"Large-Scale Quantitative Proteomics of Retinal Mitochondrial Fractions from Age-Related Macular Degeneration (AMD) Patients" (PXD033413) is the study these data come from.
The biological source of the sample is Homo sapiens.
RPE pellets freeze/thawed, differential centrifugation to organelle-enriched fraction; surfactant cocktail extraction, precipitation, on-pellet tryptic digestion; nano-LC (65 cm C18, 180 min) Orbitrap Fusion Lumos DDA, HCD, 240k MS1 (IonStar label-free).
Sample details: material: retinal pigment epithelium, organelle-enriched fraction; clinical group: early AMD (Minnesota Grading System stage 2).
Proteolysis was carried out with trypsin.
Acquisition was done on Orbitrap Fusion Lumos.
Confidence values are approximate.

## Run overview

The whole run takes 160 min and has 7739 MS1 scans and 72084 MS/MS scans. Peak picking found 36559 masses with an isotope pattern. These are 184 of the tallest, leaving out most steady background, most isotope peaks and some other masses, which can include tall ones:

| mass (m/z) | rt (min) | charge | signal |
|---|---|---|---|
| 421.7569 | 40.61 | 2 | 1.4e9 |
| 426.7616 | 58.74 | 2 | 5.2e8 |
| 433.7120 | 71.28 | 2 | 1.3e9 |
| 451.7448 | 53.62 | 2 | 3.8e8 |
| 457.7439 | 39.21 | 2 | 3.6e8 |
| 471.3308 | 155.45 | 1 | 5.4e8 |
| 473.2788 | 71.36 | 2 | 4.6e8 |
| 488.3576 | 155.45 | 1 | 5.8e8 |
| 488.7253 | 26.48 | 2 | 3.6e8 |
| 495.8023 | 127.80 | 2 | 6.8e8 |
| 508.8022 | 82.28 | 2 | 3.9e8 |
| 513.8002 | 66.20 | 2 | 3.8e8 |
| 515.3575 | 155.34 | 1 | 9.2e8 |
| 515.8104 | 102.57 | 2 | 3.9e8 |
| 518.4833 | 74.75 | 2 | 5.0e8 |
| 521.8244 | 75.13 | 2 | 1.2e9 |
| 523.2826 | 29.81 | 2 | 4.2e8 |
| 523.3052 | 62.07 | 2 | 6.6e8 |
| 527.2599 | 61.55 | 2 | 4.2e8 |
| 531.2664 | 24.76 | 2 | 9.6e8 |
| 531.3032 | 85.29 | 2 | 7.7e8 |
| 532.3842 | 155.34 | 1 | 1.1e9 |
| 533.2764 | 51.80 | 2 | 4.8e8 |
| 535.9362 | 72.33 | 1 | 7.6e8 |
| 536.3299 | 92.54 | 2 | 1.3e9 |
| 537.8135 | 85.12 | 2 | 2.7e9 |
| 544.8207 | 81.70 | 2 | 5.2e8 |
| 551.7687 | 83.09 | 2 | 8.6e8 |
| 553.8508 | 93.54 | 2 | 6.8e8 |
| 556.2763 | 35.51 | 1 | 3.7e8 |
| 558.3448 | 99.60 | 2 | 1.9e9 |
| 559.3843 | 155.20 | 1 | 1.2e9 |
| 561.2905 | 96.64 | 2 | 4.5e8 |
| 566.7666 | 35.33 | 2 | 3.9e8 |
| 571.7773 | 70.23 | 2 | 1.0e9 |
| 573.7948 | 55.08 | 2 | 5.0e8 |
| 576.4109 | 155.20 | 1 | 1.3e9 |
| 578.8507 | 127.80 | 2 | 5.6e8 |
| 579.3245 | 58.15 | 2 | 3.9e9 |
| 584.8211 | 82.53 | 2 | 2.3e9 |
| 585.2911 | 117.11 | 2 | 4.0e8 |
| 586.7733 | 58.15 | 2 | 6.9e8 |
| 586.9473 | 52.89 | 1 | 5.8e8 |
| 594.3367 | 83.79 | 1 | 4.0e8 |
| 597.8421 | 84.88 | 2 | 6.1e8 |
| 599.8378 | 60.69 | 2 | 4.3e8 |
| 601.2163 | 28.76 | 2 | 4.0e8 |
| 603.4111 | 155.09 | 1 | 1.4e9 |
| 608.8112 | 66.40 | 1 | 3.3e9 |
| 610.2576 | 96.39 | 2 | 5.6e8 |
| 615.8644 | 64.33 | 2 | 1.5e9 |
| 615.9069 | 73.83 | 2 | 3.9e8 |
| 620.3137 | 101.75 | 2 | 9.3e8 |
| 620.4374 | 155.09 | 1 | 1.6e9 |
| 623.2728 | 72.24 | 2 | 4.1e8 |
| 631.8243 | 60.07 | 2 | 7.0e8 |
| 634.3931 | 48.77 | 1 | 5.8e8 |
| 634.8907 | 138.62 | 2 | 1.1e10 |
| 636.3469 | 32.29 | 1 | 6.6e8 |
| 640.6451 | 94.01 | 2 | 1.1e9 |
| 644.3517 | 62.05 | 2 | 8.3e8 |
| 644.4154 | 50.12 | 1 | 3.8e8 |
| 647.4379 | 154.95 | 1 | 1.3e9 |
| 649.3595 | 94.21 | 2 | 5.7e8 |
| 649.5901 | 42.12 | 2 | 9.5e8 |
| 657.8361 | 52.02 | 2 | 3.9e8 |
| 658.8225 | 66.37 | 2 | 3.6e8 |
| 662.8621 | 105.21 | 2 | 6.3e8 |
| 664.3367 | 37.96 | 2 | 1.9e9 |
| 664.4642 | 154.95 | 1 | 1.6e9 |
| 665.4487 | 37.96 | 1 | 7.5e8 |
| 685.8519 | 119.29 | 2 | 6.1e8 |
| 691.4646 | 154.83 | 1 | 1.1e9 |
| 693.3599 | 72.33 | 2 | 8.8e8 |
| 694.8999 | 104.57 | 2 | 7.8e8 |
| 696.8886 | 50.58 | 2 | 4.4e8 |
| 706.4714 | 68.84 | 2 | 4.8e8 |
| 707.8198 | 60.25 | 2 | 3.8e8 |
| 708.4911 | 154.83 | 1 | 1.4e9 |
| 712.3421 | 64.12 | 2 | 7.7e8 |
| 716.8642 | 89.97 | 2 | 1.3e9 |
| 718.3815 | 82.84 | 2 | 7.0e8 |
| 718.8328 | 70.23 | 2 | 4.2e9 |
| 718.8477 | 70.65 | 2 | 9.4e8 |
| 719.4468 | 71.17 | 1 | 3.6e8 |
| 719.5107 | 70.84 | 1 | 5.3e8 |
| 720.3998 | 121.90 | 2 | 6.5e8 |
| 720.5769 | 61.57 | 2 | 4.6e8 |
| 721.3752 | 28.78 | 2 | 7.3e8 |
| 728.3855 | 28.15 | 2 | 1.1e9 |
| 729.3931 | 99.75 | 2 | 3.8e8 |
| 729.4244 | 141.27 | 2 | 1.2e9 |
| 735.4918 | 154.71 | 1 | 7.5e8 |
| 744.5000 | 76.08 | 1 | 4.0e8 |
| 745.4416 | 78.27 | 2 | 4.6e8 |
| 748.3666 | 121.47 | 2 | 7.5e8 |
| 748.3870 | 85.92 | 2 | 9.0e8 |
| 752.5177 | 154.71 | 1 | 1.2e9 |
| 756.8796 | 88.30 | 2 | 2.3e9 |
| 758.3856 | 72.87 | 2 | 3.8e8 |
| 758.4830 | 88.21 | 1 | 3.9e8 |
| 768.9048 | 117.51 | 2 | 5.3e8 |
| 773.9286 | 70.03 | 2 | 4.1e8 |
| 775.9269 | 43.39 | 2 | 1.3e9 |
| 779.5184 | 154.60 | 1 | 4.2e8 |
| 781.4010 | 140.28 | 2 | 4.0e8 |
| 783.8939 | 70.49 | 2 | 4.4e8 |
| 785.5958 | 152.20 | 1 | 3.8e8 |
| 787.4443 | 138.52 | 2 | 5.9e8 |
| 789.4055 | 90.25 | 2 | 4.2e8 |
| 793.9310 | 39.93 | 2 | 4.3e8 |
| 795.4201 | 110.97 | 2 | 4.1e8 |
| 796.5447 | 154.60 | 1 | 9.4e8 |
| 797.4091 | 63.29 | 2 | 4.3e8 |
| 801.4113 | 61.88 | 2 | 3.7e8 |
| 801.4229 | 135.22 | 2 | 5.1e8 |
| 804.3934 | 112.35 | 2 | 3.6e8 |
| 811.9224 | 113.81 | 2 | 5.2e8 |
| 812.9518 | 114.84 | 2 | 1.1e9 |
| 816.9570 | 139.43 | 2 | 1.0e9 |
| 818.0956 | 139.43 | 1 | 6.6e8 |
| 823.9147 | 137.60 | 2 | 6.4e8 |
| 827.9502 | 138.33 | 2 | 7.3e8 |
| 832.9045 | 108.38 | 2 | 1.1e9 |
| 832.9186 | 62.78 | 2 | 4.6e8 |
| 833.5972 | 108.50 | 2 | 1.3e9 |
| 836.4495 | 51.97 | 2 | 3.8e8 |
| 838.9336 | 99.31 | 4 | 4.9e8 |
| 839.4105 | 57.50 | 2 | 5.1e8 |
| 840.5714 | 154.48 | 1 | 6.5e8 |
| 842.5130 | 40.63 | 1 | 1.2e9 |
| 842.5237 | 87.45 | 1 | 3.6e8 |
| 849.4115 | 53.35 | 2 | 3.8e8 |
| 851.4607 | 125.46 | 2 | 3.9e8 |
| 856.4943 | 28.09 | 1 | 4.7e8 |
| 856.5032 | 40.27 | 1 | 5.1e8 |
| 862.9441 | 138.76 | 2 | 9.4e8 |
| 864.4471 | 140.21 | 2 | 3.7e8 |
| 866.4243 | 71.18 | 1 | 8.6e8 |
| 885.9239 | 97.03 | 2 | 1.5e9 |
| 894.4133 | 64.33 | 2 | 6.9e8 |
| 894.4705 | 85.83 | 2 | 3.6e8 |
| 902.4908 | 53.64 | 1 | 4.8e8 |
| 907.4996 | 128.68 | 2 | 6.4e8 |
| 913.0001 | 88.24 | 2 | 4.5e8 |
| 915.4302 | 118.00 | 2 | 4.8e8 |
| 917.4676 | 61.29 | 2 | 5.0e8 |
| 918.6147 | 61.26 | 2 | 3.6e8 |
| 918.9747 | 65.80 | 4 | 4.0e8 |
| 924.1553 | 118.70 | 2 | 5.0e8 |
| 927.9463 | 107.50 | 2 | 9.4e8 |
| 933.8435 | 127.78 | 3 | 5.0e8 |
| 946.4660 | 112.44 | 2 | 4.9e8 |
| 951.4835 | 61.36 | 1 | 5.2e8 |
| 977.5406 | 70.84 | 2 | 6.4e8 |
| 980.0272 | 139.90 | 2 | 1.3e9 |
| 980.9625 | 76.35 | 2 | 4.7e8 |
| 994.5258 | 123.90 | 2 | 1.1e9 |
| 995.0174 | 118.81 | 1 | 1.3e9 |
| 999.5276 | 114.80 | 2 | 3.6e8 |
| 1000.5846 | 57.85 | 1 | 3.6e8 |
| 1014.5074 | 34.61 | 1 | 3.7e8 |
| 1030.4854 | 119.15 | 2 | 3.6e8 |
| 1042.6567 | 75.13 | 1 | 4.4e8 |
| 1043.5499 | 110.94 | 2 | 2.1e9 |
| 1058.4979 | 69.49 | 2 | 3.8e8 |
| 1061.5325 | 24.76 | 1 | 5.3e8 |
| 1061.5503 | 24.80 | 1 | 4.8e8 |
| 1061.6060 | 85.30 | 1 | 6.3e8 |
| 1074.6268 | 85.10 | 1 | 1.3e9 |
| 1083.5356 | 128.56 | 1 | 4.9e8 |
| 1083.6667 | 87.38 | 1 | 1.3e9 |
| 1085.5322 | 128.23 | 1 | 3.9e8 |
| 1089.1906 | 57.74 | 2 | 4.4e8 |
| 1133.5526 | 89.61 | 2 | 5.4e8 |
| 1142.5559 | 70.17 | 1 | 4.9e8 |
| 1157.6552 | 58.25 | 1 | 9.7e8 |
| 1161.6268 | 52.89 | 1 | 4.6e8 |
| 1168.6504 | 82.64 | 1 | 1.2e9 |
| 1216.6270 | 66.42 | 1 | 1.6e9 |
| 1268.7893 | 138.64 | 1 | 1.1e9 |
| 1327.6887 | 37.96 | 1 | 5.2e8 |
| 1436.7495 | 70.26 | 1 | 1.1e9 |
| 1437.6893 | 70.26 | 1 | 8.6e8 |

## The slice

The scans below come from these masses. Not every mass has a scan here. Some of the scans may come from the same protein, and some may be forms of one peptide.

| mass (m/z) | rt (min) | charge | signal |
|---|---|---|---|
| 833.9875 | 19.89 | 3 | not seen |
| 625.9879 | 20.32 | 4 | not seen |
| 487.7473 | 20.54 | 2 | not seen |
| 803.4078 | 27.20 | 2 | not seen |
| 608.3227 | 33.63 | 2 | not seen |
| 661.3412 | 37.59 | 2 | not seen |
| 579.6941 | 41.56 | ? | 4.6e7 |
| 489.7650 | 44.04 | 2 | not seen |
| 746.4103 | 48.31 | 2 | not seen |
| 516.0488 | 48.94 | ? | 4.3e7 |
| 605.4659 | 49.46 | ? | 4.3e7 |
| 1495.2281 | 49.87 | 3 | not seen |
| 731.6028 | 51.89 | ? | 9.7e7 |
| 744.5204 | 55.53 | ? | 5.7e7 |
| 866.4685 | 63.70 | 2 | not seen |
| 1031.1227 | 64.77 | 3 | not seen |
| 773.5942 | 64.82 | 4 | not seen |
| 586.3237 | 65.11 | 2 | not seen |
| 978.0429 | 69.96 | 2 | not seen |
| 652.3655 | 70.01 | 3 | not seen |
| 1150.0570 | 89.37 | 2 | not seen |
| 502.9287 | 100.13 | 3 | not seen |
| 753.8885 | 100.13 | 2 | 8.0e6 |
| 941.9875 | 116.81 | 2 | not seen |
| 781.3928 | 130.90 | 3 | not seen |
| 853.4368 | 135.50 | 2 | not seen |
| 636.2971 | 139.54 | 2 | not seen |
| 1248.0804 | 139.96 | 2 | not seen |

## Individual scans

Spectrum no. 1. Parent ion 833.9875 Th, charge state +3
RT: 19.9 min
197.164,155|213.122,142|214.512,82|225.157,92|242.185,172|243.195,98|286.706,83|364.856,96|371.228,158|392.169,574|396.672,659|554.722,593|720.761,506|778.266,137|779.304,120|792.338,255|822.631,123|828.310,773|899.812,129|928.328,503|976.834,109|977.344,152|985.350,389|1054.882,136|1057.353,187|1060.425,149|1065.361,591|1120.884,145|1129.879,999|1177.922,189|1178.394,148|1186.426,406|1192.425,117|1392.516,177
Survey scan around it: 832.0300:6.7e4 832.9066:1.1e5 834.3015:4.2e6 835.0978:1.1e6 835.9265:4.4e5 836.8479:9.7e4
Top hit: KLEC[Carbamidomethyl]NGENDC[Carbamidomethyl]GDNSDERDC[Carbamidomethyl]GR - 99%
From: Complement component C6 (C6, P13671)
Fragment ions: 392.169 = y3, 792.338 = y6, 396.672 = y6^2+, 554.722 = y9^2+, 720.761 = y12^2+, 778.266 = y13^2+, 899.812 = y15^2+, 928.328 = y16^2+, 985.350 = y17^2+, 1065.361 = y18^2+, 1129.879 = y19^2+, 1186.426 = y20^2+, 242.185 = b2, 371.228 = b3, 1060.425 = b9, 1392.516 = b12, 1054.882 = b18^2+, 976.834 = y17-NH3^2+, 1120.884 = y19-H2O^2+, 1177.922 = y20-NH3^2+, 225.157 = b2-NH3, 828.310 = precursor-NH3^3+, 977.344 = y17-NH3^2+ isotope

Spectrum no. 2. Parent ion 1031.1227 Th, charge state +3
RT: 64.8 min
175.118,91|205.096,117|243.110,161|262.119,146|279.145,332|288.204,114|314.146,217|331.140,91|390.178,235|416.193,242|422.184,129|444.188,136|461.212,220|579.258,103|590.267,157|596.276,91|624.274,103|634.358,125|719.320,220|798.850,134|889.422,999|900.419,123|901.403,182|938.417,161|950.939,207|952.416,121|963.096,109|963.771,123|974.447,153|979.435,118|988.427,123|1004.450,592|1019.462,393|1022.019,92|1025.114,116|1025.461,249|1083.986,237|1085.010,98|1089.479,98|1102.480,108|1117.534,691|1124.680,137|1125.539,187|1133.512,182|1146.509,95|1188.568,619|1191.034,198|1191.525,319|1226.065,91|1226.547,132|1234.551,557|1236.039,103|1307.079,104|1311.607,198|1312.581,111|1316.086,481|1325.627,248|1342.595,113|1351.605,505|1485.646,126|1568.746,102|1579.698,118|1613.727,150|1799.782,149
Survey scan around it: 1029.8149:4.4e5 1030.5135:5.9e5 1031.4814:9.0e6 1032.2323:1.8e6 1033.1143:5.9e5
Top hit: FGGQAYSDVEHTSVQC[Carbamidomethyl]HALDGIEC[Carbamidomethyl]ASPR - 99%
From: TM2 domain-containing protein 2 (TM2D2, Q9BX73)
Fragment ions: 175.118 = y1, 590.267 = y5, 719.320 = y6, 889.422 = y8, 1004.450 = y9, 1117.534 = y10, 1188.568 = y11, 1325.627 = y12, 1485.646 = y13, 1613.727 = y14, 1799.782 = y16, 900.419 = y16^2+, 950.939 = y17^2+, 1019.462 = y18^2+, 1083.986 = y19^2+, 1133.512 = y20^2+, 1191.034 = y21^2+, 1234.551 = y22^2+, 1316.086 = y23^2+, 1351.605 = y24^2+, 963.096 = y26^3+, 205.096 = b2, 262.119 = b3, 390.178 = b4, 461.212 = b5, 624.274 = b6, 1191.525 = b11, 952.416 = b17^2+, 798.850 = y14-NH3^2+, 1307.079 = y23-H2O^2+, 1342.595 = y24-H2O^2+, 444.188 = b5-NH3, 1025.114 = precursor-H2O^3+, 1025.461 = precursor-NH3^3+, 243.110 = int(GGQ), 314.146 = int(GGQA)

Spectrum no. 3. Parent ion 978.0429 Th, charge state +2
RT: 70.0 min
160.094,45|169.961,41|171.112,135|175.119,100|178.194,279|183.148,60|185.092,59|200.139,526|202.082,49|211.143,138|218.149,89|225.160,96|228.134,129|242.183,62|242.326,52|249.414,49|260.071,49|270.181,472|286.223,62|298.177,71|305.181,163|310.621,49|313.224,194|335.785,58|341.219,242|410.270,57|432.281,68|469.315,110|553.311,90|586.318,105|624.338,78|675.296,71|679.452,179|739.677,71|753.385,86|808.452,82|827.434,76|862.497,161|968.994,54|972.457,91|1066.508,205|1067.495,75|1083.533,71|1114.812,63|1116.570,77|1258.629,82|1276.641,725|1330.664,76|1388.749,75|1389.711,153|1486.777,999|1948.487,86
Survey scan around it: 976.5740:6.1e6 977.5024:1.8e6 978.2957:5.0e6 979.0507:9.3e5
Top hit: IGVAKPLPLSPEEGYVSAK - 99%
From: Multiple PDZ domain protein (MPDZ, O75970)
Fragment ions: 218.149 = y2, 305.181 = y3, 624.338 = y6, 753.385 = y7, 1066.508 = y10, 1276.641 = y12, 1389.711 = y13, 1486.777 = y14, 171.112 = b2, 270.181 = b3, 341.219 = b4, 469.315 = b5, 679.452 = b7, 200.139 = y2-H2O, 1258.629 = y12-H2O, 242.183 = a3, 313.224 = a4, 183.148 = int(PL-CO), 185.092 = int(SP), 211.143 = int(PL), 228.134 = int(GVA), 298.177 = int(PLS), 675.296 = int(PEEGYV)

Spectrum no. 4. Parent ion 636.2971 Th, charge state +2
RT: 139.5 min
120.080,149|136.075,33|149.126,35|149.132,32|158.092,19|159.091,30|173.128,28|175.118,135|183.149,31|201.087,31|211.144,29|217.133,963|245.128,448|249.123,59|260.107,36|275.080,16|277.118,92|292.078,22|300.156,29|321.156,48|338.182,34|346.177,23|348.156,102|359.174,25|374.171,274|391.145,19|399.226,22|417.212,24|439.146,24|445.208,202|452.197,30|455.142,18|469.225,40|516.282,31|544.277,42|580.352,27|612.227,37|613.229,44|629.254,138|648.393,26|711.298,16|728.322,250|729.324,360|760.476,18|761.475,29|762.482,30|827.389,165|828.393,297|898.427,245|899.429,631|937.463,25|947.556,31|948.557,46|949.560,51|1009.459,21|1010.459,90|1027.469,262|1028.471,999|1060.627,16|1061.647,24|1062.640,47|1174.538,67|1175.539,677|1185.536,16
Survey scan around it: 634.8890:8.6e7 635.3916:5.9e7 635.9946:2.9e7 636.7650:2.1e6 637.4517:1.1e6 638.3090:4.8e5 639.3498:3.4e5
Top hit: PFEAVVC[Carbamidomethyl]MYR - 99%
From: Retinol dehydrogenase 10 (RDH10, Q8IZV5)
Fragment ions: 175.118 = y1, 338.182 = y2, 469.225 = y3, 629.254 = y4, 728.322 = y5, 827.389 = y6, 898.427 = y7, 1027.469 = y8, 1174.538 = y9, 245.128 = b2, 374.171 = b3, 445.208 = b4, 544.277 = b5, 158.092 = y1-NH3, 321.156 = y2-NH3, 452.197 = y3-NH3, 612.227 = y4-NH3, 711.298 = y5-NH3, 1009.459 = y8-H2O, 217.133 = a2, 346.177 = a3, 417.212 = a4, 516.282 = a5, 201.087 = int(EA), 249.123 = int(FE-CO), 260.107 = int(VC[Carbamidomethyl]), 277.118 = int(FE), 292.078 = int(C[Carbamidomethyl]M), 300.156 = int(EAV), 348.156 = int(FEA), 359.174 = int(VVC[Carbamidomethyl]), 391.145 = int(VC[Carbamidomethyl]M), 399.226 = int(EAVV), 455.142 = int(C[Carbamidomethyl]MY), 120.080 = imm F, 136.075 = imm Y

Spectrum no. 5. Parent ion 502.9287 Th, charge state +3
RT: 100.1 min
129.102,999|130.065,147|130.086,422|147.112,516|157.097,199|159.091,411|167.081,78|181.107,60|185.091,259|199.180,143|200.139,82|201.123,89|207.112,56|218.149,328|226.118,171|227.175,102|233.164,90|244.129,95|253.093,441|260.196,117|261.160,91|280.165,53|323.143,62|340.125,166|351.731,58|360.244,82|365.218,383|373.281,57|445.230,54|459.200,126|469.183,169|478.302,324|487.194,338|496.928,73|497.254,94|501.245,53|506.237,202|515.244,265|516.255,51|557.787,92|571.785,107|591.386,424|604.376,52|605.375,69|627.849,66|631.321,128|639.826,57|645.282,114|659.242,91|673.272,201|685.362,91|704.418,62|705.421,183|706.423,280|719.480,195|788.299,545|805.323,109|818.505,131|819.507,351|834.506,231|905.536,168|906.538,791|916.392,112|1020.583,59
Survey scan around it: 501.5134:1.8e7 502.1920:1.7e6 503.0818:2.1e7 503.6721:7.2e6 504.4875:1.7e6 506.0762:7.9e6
Top hit: HDSFWDKLIFAK - 99%
From: Long-chain-fatty-acid--CoA ligase 5 (ACSL5, Q9ULC5)
Fragment ions: 147.112 = y1, 218.149 = y2, 365.218 = y3, 478.302 = y4, 591.386 = y5, 719.480 = y6, 360.244 = y6^2+, 834.506 = y7, 1020.583 = y8, 627.849 = y10^2+, 685.362 = y11^2+, 253.093 = b2, 340.125 = b3, 487.194 = b4, 673.272 = b5, 788.299 = b6, 916.392 = b7, 515.244 = b8^2+, 571.785 = b9^2+, 129.102 = y1-H2O, 130.086 = y1-NH3, 200.139 = y2-H2O, 201.123 = y2-NH3, 351.731 = y6-NH3^2+, 469.183 = b4-H2O, 506.237 = b8-H2O^2+, 459.200 = a4, 645.282 = a5, 496.928 = precursor-H2O^3+, 497.254 = precursor-NH3^3+, 199.180 = int(LI-CO), 227.175 = int(LI), 233.164 = int(IF-CO), 244.129 = int(DK), 261.160 = int(IF), 159.091 = imm W

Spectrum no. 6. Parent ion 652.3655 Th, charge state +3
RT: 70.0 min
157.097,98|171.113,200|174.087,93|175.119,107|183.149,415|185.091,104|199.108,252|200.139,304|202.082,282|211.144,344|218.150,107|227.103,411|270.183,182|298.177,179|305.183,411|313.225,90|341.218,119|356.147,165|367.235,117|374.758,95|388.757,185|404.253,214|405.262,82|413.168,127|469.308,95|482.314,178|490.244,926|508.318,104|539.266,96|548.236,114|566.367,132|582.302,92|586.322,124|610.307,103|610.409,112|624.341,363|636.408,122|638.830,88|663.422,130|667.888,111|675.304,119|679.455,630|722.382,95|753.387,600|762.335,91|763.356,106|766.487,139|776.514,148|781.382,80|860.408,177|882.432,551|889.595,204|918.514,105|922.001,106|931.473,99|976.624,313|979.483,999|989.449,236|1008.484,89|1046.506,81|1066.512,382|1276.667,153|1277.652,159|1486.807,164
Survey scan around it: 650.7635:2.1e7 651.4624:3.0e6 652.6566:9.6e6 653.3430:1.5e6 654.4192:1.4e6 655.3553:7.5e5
The same neutral mass as scan 3, at another charge and at about the same time. Recurring here: that scan's b7, y2, y3, y6, y7, y10, y12 and y14.
Top hit: IGVAKPLPLSPEEGYVSAK - 99%
From: Multiple PDZ domain protein (MPDZ, O75970)
Fragment ions: 218.150 = y2, 305.183 = y3, 404.253 = y4, 624.341 = y6, 753.387 = y7, 882.432 = y8, 979.483 = y9, 490.244 = y9^2+, 1066.512 = y10, 1276.667 = y12, 638.830 = y12^2+, 1486.807 = y14, 171.113 = b2, 270.183 = b3, 341.218 = b4, 469.308 = b5, 566.367 = b6, 679.455 = b7, 776.514 = b8, 388.757 = b8^2+, 889.595 = b9, 976.624 = b10, 200.139 = y2-H2O, 313.225 = a4, 157.097 = int(GV), 183.149 = int(PL-CO), 199.108 = int(PE-CO), 211.144 = int(PL), 227.103 = int(PE), 298.177 = int(PLS), 356.147 = int(PEE), 413.168 = int(PEEG), 508.318 = int(PLPLS), 675.304 = int(PEEGYV)
Likely also present: NSLESYAFNMK, charge 2, m/z 652.30; its peaks: 202.082 = b2, 539.266 = y4, 610.307 = y5, 860.408 = y7, 989.449 = y8

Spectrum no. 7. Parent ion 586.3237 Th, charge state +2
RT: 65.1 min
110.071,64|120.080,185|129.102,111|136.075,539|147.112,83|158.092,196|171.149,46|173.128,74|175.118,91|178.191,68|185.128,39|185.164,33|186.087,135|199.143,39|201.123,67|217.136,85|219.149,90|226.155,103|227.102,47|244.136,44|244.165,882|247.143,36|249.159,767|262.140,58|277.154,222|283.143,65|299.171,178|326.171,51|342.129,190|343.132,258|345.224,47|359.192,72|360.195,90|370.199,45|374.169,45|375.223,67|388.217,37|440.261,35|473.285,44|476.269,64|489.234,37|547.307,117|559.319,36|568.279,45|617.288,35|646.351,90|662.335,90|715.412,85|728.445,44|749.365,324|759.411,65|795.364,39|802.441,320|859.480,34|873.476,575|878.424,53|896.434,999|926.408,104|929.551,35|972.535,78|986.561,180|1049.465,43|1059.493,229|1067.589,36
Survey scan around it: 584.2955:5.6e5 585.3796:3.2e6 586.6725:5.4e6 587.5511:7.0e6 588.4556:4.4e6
Top hit: NALASEIQGLR - 99%
From: Multiple PDZ domain protein (MPDZ, O75970)
Fragment ions: 175.118 = y1, 345.224 = y3, 473.285 = y4, 715.412 = y6, 802.441 = y7, 873.476 = y8, 986.561 = y9, 186.087 = b2, 299.171 = b3, 568.279 = b6-H2O, 158.092 = a2

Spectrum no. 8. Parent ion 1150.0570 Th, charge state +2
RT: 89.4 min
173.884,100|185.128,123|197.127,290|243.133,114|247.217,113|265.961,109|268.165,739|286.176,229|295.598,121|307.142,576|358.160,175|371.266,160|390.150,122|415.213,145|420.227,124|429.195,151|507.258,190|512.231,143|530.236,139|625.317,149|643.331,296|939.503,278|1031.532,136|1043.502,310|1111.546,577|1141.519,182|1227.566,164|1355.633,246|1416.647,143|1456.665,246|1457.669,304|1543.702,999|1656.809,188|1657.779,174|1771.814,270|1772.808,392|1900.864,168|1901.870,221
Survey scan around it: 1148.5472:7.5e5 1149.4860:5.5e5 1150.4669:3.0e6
Top hit: ITALEDISTEDGDRLYSLC[Carbamidomethyl]K - 99%
From: Centromere/kinetochore protein zw10 homolog (ZW10, O43264)
Fragment ions: 307.142 = y2, 420.227 = y3, 507.258 = y4, 939.503 = y7, 1111.546 = y9, 1355.633 = y11, 1456.665 = y12, 1543.702 = y13, 1656.809 = y14, 1771.814 = y15, 1900.864 = y16, 286.176 = b3, 643.331 = b6, 197.127 = b2-H2O, 268.165 = b3-H2O, 625.317 = b6-H2O, 1227.566 = b12-H2O, 185.128 = int(AL), 243.133 = int(LE), 358.160 = int(LED), 429.195 = int(ALED), 1457.669 = y12 isotope, 1772.808 = y15 isotope, 1901.870 = y16 isotope

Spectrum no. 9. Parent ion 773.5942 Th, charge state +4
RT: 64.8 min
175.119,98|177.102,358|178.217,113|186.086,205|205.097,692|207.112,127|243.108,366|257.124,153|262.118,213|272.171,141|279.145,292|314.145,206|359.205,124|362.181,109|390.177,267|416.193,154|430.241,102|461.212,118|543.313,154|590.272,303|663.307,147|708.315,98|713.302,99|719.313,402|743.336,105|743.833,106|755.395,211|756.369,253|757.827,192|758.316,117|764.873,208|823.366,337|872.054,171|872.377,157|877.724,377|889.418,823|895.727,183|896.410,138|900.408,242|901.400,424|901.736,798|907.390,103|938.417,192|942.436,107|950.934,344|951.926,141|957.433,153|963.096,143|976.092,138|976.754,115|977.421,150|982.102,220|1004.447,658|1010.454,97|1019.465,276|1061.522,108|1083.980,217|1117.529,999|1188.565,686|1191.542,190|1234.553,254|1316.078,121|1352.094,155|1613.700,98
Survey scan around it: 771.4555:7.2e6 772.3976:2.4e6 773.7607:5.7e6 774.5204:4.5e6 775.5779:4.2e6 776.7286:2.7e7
The same neutral mass as scan 2, in a different charge state and at about the same time. The peaks in common include scan 2's y14, y16^2+, y17^2+, y18^2+, y19^2+, y22^2+, y23^2+ and y26^3+.
Top hit: FGGQAYSDVEHTSVQC[Carbamidomethyl]HALDGIEC[Carbamidomethyl]ASPR - 99%
From: TM2 domain-containing protein 2 (TM2D2, Q9BX73)
Fragment ions: 175.119 = y1, 272.171 = y2, 359.205 = y3, 430.241 = y4, 590.272 = y5, 719.313 = y6, 889.418 = y8, 1004.447 = y9, 1117.529 = y10, 1188.565 = y11, 743.336 = y13^2+, 1613.700 = y14, 900.408 = y16^2+, 950.934 = y17^2+, 1019.465 = y18^2+, 1083.980 = y19^2+, 1234.553 = y22^2+, 823.366 = y22^3+, 1316.078 = y23^2+, 877.724 = y23^3+, 901.400 = y24^3+, 708.315 = y25^4+, 963.096 = y26^3+, 982.102 = y27^3+, 205.097 = b2, 262.118 = b3, 390.177 = b4, 461.212 = b5, 207.112 = y4-NH3^2+, 1010.454 = y18-H2O^2+, 907.390 = b9-H2O, 177.102 = a2, 362.181 = a4, 186.086 = int(GQ), 243.108 = int(GGQ), 257.124 = int(GQA), 314.145 = int(GGQA), 743.833 = y13^2+ isotope, 901.736 = y24^3+ isotope

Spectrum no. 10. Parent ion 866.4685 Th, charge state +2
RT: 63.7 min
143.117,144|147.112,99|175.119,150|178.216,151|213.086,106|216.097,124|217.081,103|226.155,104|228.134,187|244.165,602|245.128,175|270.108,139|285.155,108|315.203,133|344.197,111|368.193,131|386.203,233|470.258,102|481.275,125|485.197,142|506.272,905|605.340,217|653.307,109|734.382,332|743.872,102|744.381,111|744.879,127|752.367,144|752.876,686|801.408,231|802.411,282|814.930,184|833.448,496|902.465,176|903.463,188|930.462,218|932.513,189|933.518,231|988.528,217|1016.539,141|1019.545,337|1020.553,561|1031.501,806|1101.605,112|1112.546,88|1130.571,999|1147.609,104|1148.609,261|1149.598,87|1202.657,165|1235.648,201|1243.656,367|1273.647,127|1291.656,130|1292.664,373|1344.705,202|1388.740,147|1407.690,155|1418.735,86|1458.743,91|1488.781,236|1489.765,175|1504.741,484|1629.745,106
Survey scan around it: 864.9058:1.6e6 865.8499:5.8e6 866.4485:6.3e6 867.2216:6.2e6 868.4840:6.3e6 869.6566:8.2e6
Top hit: FPVWTISHAGHALAPK - 90%
From: Lipid droplet-associated hydrolase (LDAH, Q9H6V9)
Fragment ions: 147.112 = y1, 244.165 = y2, 315.203 = y3, 988.528 = y10, 1101.605 = y11, 1202.657 = y12, 1388.740 = y13, 245.128 = b2, 344.197 = b3, 1488.781 = b14, 744.879 = b14^2+, 226.155 = y2-H2O
Likely also present: INPDGSQSVVEVPYAR, charge 2, m/z 865.94; its peaks: 175.119 = y1, 228.134 = b2, 506.272 = y4, 605.340 = y5, 734.382 = y6, 833.448 = y7, 932.513 = y8, 1019.545 = y9, 1147.609 = y10, 1291.656 = y12

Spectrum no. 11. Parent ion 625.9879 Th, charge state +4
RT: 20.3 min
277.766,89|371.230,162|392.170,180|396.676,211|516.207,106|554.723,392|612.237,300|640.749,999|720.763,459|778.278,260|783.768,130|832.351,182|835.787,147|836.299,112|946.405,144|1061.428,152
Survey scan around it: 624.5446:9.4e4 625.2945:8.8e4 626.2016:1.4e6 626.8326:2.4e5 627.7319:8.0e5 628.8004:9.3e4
Relative to scan 1, the neutral mass is about 0.98 Da heavier. The peaks in common include scan 1's b3, y3, y6^2+, y9^2+, y12^2+ and y13^2+. Shifted by that mass: that scan's b9 to 1061.428.
Top hit: KLEC[Carbamidomethyl]N[Deamidated]GENDC[Carbamidomethyl]GDNSDERDC[Carbamidomethyl]GR - 70%; or KLEC[Carbamidomethyl]NGEN[Deamidated]DC[Carbamidomethyl]GDNSDERDC[Carbamidomethyl]GR - 20%
These differ only in where the modification sits.
From: Complement component C6 (C6, P13671)
Fragment ions for the first candidate: 392.170 = y3, 396.676 = y6^2+, 554.723 = y9^2+, 612.237 = y10^2+, 640.749 = y11^2+, 720.763 = y12^2+, 778.278 = y13^2+, 371.230 = b3, 832.351 = b7, 946.405 = b8, 1061.428 = b9, 516.207 = int(DERD)

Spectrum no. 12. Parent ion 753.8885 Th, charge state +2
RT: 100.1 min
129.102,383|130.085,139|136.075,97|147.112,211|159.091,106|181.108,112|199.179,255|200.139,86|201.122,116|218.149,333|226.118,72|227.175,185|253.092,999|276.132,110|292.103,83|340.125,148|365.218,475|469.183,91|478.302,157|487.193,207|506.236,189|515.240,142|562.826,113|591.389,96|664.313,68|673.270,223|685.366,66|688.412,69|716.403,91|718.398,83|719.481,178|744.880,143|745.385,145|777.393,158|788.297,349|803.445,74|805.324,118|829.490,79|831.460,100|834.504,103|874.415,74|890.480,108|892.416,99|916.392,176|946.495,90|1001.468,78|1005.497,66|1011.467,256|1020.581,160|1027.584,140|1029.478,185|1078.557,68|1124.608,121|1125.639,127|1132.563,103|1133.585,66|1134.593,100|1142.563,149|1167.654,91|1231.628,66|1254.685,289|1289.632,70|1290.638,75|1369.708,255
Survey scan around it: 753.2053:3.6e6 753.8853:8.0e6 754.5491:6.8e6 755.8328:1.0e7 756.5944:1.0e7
The same neutral mass as scan 5, in a different charge state and at about the same time. Shared peaks include scan 5's y2, y3, y4, y5, y6, y7, y8 and y11^2+.
Top hit: HDSFWDKLIFAK - 99%
From: Long-chain-fatty-acid--CoA ligase 5 (ACSL5, Q9ULC5)
Fragment ions: 147.112 = y1, 218.149 = y2, 365.218 = y3, 478.302 = y4, 591.389 = y5, 719.481 = y6, 834.504 = y7, 1020.581 = y8, 1167.654 = y9, 1254.685 = y10, 1369.708 = y11, 685.366 = y11^2+, 253.092 = b2, 340.125 = b3, 487.193 = b4, 673.270 = b5, 788.297 = b6, 916.392 = b7, 1029.478 = b8, 515.240 = b8^2+, 1142.563 = b9, 1289.632 = b10, 129.102 = y1-H2O, 130.085 = y1-NH3, 200.139 = y2-H2O, 201.122 = y2-NH3, 469.183 = b4-H2O, 1011.467 = b8-H2O, 506.236 = b8-H2O^2+, 744.880 = precursor-H2O^2+, 199.179 = int(LI-CO), 227.175 = int(LI), 159.091 = imm W, 745.385 = precursor-H2O^2+ isotope, 1290.638 = b10 isotope

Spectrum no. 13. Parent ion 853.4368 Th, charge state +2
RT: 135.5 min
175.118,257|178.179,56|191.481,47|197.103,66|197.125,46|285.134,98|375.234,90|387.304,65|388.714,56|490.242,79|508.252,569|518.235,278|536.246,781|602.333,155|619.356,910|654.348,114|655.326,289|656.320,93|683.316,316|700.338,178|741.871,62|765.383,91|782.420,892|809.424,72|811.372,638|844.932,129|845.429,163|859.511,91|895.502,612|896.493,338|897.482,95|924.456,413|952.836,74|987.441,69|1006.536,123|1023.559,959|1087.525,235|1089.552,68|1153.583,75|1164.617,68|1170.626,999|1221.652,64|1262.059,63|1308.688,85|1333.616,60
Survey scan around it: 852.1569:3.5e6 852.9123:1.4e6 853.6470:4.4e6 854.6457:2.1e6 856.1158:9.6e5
Top hit: [Gln->pyro-Glu]-QLSSHFQIYPFSLR - 99%
From: Ethanolaminephosphotransferase 1 (SELENOI, Q9C0D9)
Fragment ions: 175.118 = y1, 375.234 = y3, 619.356 = y5, 782.420 = y6, 895.502 = y7, 1023.559 = y8, 1170.626 = y9, 654.348 = y10^2+, 536.246 = b5, 683.316 = b6, 811.372 = b7, 924.456 = b8, 1087.525 = b9, 602.333 = y5-NH3, 1006.536 = y8-NH3, 518.235 = b5-H2O, 508.252 = a5, 844.932 = precursor-NH3^2+, 285.134 = int(HF), 845.429 = precursor-NH3^2+ isotope

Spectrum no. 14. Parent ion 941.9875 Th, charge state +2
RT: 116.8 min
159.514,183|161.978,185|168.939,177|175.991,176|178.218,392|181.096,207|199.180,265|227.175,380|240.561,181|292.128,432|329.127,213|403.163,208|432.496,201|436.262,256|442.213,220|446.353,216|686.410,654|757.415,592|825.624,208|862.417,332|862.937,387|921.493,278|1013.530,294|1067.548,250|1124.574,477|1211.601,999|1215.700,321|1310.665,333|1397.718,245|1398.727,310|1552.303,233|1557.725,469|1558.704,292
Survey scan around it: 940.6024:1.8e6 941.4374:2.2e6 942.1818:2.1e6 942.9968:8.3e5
Top hit: LLVC[Carbamidomethyl]SVSGFYPGSIEVR - 99%
From: HLA class II histocompatibility antigen, DRB1 beta chain (HLA-DRB1, P01911) (or a close relative)
Fragment ions: 757.415 = y7, 1067.548 = y9, 1124.574 = y10, 1211.601 = y11, 1310.665 = y12, 1397.718 = y13, 1557.725 = y14, 227.175 = b2, 199.180 = a2, 292.128 = int(SGF), 1398.727 = y13 isotope

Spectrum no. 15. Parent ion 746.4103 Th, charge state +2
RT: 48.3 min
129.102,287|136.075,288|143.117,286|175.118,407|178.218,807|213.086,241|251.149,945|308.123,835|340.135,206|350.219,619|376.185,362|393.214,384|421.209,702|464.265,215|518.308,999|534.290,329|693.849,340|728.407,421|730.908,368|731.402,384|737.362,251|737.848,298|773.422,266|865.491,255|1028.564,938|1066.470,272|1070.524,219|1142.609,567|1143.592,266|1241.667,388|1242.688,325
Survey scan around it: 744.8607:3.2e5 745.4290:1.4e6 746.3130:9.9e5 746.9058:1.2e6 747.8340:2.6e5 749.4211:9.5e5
Top hit: IHVNPPAEVSTSLK - 60%
From: Alpha-1,3-mannosyl-glycoprotein 4-beta-N-acetylglucosaminyltransferase A (MGAT4A, Q9UM21), if the peptide is right
Fragment ions: 1028.564 = y10, 1142.609 = y11, 1241.667 = y12, 251.149 = b2, 350.219 = b3, 464.265 = b4, 129.102 = y1-H2O, 421.209 = b8-NH3^2+

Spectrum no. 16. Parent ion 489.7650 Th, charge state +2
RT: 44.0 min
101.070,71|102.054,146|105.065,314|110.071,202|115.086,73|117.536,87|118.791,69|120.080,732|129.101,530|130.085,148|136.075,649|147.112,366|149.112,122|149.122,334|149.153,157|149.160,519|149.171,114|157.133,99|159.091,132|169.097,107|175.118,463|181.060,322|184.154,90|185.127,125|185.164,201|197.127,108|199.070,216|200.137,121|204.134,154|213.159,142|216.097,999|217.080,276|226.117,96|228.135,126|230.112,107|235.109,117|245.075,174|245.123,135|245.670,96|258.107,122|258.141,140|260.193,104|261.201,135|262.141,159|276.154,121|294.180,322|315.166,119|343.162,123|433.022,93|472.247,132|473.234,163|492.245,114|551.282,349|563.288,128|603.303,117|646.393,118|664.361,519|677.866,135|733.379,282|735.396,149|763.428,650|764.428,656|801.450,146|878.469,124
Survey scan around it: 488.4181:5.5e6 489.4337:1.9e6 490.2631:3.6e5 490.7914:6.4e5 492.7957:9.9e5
Top hit: SQVIAADFK - 99%
From: GPI ethanolamine phosphate transferase 2, catalytic subunit (PIGG, Q5H8A4)
Fragment ions: 147.112 = y1, 294.180 = y2, 551.282 = y5, 664.361 = y6, 763.428 = y7, 216.097 = b2, 315.166 = b3, 129.101 = y1-H2O, 130.085 = y1-NH3, 199.070 = b2-NH3, 258.107 = int(AAD), 101.070 = imm Q, 120.080 = imm F

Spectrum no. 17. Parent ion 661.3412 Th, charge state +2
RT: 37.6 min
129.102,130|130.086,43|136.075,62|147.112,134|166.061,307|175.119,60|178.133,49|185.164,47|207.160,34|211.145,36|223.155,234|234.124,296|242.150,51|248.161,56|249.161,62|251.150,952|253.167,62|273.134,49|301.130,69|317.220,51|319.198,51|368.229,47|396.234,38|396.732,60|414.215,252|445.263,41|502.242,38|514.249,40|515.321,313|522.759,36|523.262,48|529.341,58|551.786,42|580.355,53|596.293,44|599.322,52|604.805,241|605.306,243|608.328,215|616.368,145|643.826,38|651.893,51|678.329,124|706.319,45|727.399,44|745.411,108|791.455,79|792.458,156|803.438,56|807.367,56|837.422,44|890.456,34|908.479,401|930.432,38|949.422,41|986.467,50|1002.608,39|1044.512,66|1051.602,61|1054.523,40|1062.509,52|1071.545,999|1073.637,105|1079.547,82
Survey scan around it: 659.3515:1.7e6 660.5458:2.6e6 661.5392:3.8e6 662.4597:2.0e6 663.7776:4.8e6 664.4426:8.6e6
Top hit: LHYYETPTGIK - 99%
From: Trafficking protein particle complex subunit 1 (TRAPPC1, Q9Y5R8)
Fragment ions: 147.112 = y1, 317.220 = y3, 515.321 = y5, 616.368 = y6, 745.411 = y7, 908.479 = y8, 1071.545 = y9, 604.805 = y10^2+, 251.150 = b2, 414.215 = b3, 706.319 = b5, 807.367 = b6, 1062.509 = b9, 129.102 = y1-H2O, 130.086 = y1-NH3, 249.161 = y5-H2O^2+, 727.399 = y7-H2O, 890.456 = y8-H2O, 1054.523 = y9-NH3, 596.293 = y10-NH3^2+, 223.155 = a2, 678.329 = a5, 273.134 = int(HY-CO), 301.130 = int(HY), 136.075 = imm Y, 605.306 = y10^2+ isotope

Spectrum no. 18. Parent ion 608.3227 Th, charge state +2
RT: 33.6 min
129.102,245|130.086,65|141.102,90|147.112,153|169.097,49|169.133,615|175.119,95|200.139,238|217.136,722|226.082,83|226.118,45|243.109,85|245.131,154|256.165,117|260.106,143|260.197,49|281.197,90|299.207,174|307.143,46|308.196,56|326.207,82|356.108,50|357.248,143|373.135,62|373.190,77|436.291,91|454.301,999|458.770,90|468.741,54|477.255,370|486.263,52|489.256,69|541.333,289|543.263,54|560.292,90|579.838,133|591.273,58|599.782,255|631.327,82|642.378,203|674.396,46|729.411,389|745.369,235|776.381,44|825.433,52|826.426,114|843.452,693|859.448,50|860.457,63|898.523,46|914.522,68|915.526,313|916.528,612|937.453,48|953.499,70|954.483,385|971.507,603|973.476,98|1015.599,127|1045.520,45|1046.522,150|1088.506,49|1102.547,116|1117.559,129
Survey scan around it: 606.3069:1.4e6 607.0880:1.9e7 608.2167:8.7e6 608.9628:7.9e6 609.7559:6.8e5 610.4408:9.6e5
Top hit: LMQNSTSPPLK - 99%
From: Phospholipid-transporting ATPase IA (ATP8A1, Q9Y2Q0)
Fragment ions: 147.112 = y1, 260.197 = y2, 357.248 = y3, 454.301 = y4, 541.333 = y5, 642.378 = y6, 729.411 = y7, 843.452 = y8, 971.507 = y9, 486.263 = y9^2+, 1102.547 = y10, 245.131 = b2, 373.190 = b3, 129.102 = y1-H2O, 130.086 = y1-NH3, 436.291 = y4-H2O, 825.433 = y8-H2O, 826.426 = y8-NH3, 953.499 = y9-H2O, 954.483 = y9-NH3, 477.255 = y9-H2O^2+, 543.263 = y10-NH3^2+, 217.136 = a2, 243.109 = int(QN), 260.106 = int(MQ), 308.196 = int(PPL)

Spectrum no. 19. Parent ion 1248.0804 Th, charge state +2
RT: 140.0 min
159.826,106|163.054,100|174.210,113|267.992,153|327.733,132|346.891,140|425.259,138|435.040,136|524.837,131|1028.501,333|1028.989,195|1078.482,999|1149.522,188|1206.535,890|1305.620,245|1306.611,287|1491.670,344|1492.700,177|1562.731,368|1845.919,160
Top hit: unassigned

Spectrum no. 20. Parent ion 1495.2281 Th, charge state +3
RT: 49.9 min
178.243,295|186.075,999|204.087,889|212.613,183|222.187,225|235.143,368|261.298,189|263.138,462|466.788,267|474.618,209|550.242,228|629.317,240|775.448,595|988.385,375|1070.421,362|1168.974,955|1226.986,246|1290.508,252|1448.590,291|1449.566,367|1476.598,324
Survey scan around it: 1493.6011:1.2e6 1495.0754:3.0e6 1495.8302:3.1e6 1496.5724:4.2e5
Top hit: none found

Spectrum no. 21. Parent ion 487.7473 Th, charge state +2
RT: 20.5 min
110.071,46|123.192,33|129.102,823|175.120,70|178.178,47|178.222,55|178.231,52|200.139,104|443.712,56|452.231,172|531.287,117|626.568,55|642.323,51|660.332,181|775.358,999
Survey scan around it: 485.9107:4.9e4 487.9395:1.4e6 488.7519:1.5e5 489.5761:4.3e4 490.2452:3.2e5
Top hit: AKDELNER - 99%
From: Retinaldehyde-binding protein 1 (RLBP1, P12271)
Fragment ions: 175.120 = y1, 531.287 = y4, 660.332 = y5, 775.358 = y6, 452.231 = y7^2+, 200.139 = b2, 642.323 = y5-H2O, 443.712 = y7-NH3^2+

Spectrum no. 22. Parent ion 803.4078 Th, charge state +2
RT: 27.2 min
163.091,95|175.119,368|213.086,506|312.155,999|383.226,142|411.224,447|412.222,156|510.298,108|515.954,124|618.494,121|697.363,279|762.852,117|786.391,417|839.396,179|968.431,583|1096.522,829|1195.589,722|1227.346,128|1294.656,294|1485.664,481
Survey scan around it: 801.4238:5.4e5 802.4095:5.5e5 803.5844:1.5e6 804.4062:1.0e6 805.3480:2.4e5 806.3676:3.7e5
Top hit: DPVVAQGTAPLMYSR picked at isotope +1 - 30%; or DPVVAQ[Deamidated]GTAPLMYSR - 10%
The extra dalton could be deamidation or an isotope peak.
From: Testis-expressed protein 13C (TEX13C, A0A0J9YWL9), if the peptide is right
Fragment ions for the first candidate: 175.119 = y1, 213.086 = b2, 312.155 = b3, 411.224 = b4, 383.226 = a4

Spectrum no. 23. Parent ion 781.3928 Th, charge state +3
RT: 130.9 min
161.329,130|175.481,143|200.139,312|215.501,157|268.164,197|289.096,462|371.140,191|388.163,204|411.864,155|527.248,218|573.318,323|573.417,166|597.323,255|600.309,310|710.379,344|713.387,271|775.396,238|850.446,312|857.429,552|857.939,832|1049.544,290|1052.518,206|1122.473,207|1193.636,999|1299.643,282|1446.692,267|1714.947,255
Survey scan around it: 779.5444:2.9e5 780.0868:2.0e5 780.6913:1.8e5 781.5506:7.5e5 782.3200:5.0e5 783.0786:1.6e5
Top hit: QVC[Carbamidomethyl]QLPGLFSYAQHIASID[Dehydrated]GR - 20%; or QVC[Carbamidomethyl]QLPGLFSYAQHIAS[Dehydrated]IDGR - 15%
These differ only in where the modification sits.
From: Mitochondrial carrier homolog 2 (MTCH2, Q9Y6C9), if the peptide is right
Fragment ions for the first candidate: 600.309 = y6, 713.387 = y7, 850.446 = y8, 1049.544 = y10, 1299.643 = y12, 1446.692 = y13, 857.429 = y16^2+, 388.163 = b3, 371.140 = b3-NH3, 200.139 = a2, 775.396 = precursor-H2O^3+, 268.164 = int(LPG)

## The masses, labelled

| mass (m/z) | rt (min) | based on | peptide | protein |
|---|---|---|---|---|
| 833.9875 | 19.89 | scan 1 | KLEC[Carbamidomethyl]NGENDC[Carbamidomethyl]GDNSDERDC[Carbamidomethyl]GR | C6 |
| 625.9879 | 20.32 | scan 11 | KLEC[Carbamidomethyl]N[Deamidated]GENDC[Carbamidomethyl]GDNSDERDC[Carbamidomethyl]GR (site uncertain) | C6 |
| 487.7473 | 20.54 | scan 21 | AKDELNER | RLBP1 |
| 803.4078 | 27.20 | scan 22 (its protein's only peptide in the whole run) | DPVVAQGTAPLMYSR picked at isotope +1 (only a guess) | TEX13C, if the peptide is right (rests on one peptide) |
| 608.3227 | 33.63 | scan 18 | LMQNSTSPPLK | ATP8A1 |
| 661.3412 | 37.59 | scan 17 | LHYYETPTGIK | TRAPPC1 |
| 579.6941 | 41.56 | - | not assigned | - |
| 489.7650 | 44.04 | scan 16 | SQVIAADFK | PIGG |
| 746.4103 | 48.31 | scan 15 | IHVNPPAEVSTSLK (uncertain) | MGAT4A, if the peptide is right |
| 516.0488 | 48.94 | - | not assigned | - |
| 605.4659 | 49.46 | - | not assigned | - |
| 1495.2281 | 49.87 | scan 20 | not assigned | - |
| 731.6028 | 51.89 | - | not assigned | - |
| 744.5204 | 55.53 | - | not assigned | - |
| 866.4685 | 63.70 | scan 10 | FPVWTISHAGHALAPK | LDAH |
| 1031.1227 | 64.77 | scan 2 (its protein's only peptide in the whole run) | FGGQAYSDVEHTSVQC[Carbamidomethyl]HALDGIEC[Carbamidomethyl]ASPR | TM2D2 (rests on one peptide) |
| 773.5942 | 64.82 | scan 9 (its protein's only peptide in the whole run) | FGGQAYSDVEHTSVQC[Carbamidomethyl]HALDGIEC[Carbamidomethyl]ASPR | TM2D2 (rests on one peptide) |
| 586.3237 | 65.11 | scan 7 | NALASEIQGLR | MPDZ |
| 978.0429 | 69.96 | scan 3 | IGVAKPLPLSPEEGYVSAK | MPDZ |
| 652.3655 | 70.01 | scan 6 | IGVAKPLPLSPEEGYVSAK | MPDZ |
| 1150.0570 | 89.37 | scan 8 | ITALEDISTEDGDRLYSLC[Carbamidomethyl]K | ZW10 |
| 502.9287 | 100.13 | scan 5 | HDSFWDKLIFAK | ACSL5 |
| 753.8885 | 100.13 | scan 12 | HDSFWDKLIFAK | ACSL5 |
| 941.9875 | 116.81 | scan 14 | LLVC[Carbamidomethyl]SVSGFYPGSIEVR | HLA-DRB1 (or a close relative) |
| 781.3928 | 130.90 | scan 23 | QVC[Carbamidomethyl]QLPGLFSYAQHIASID[Dehydrated]GR (only a guess) | MTCH2, if the peptide is right |
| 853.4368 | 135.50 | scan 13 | [Gln->pyro-Glu]-QLSSHFQIYPFSLR | SELENOI |
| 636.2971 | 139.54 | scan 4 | PFEAVVC[Carbamidomethyl]MYR | RDH10 |
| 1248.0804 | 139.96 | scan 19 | not assigned | - |

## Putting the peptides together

- Scans 3, 6 and 7: 2 peptides of Multiple PDZ domain protein (MPDZ, O75970). These scans cover residues 781-799 and 1851-1861 of its 2070 residues.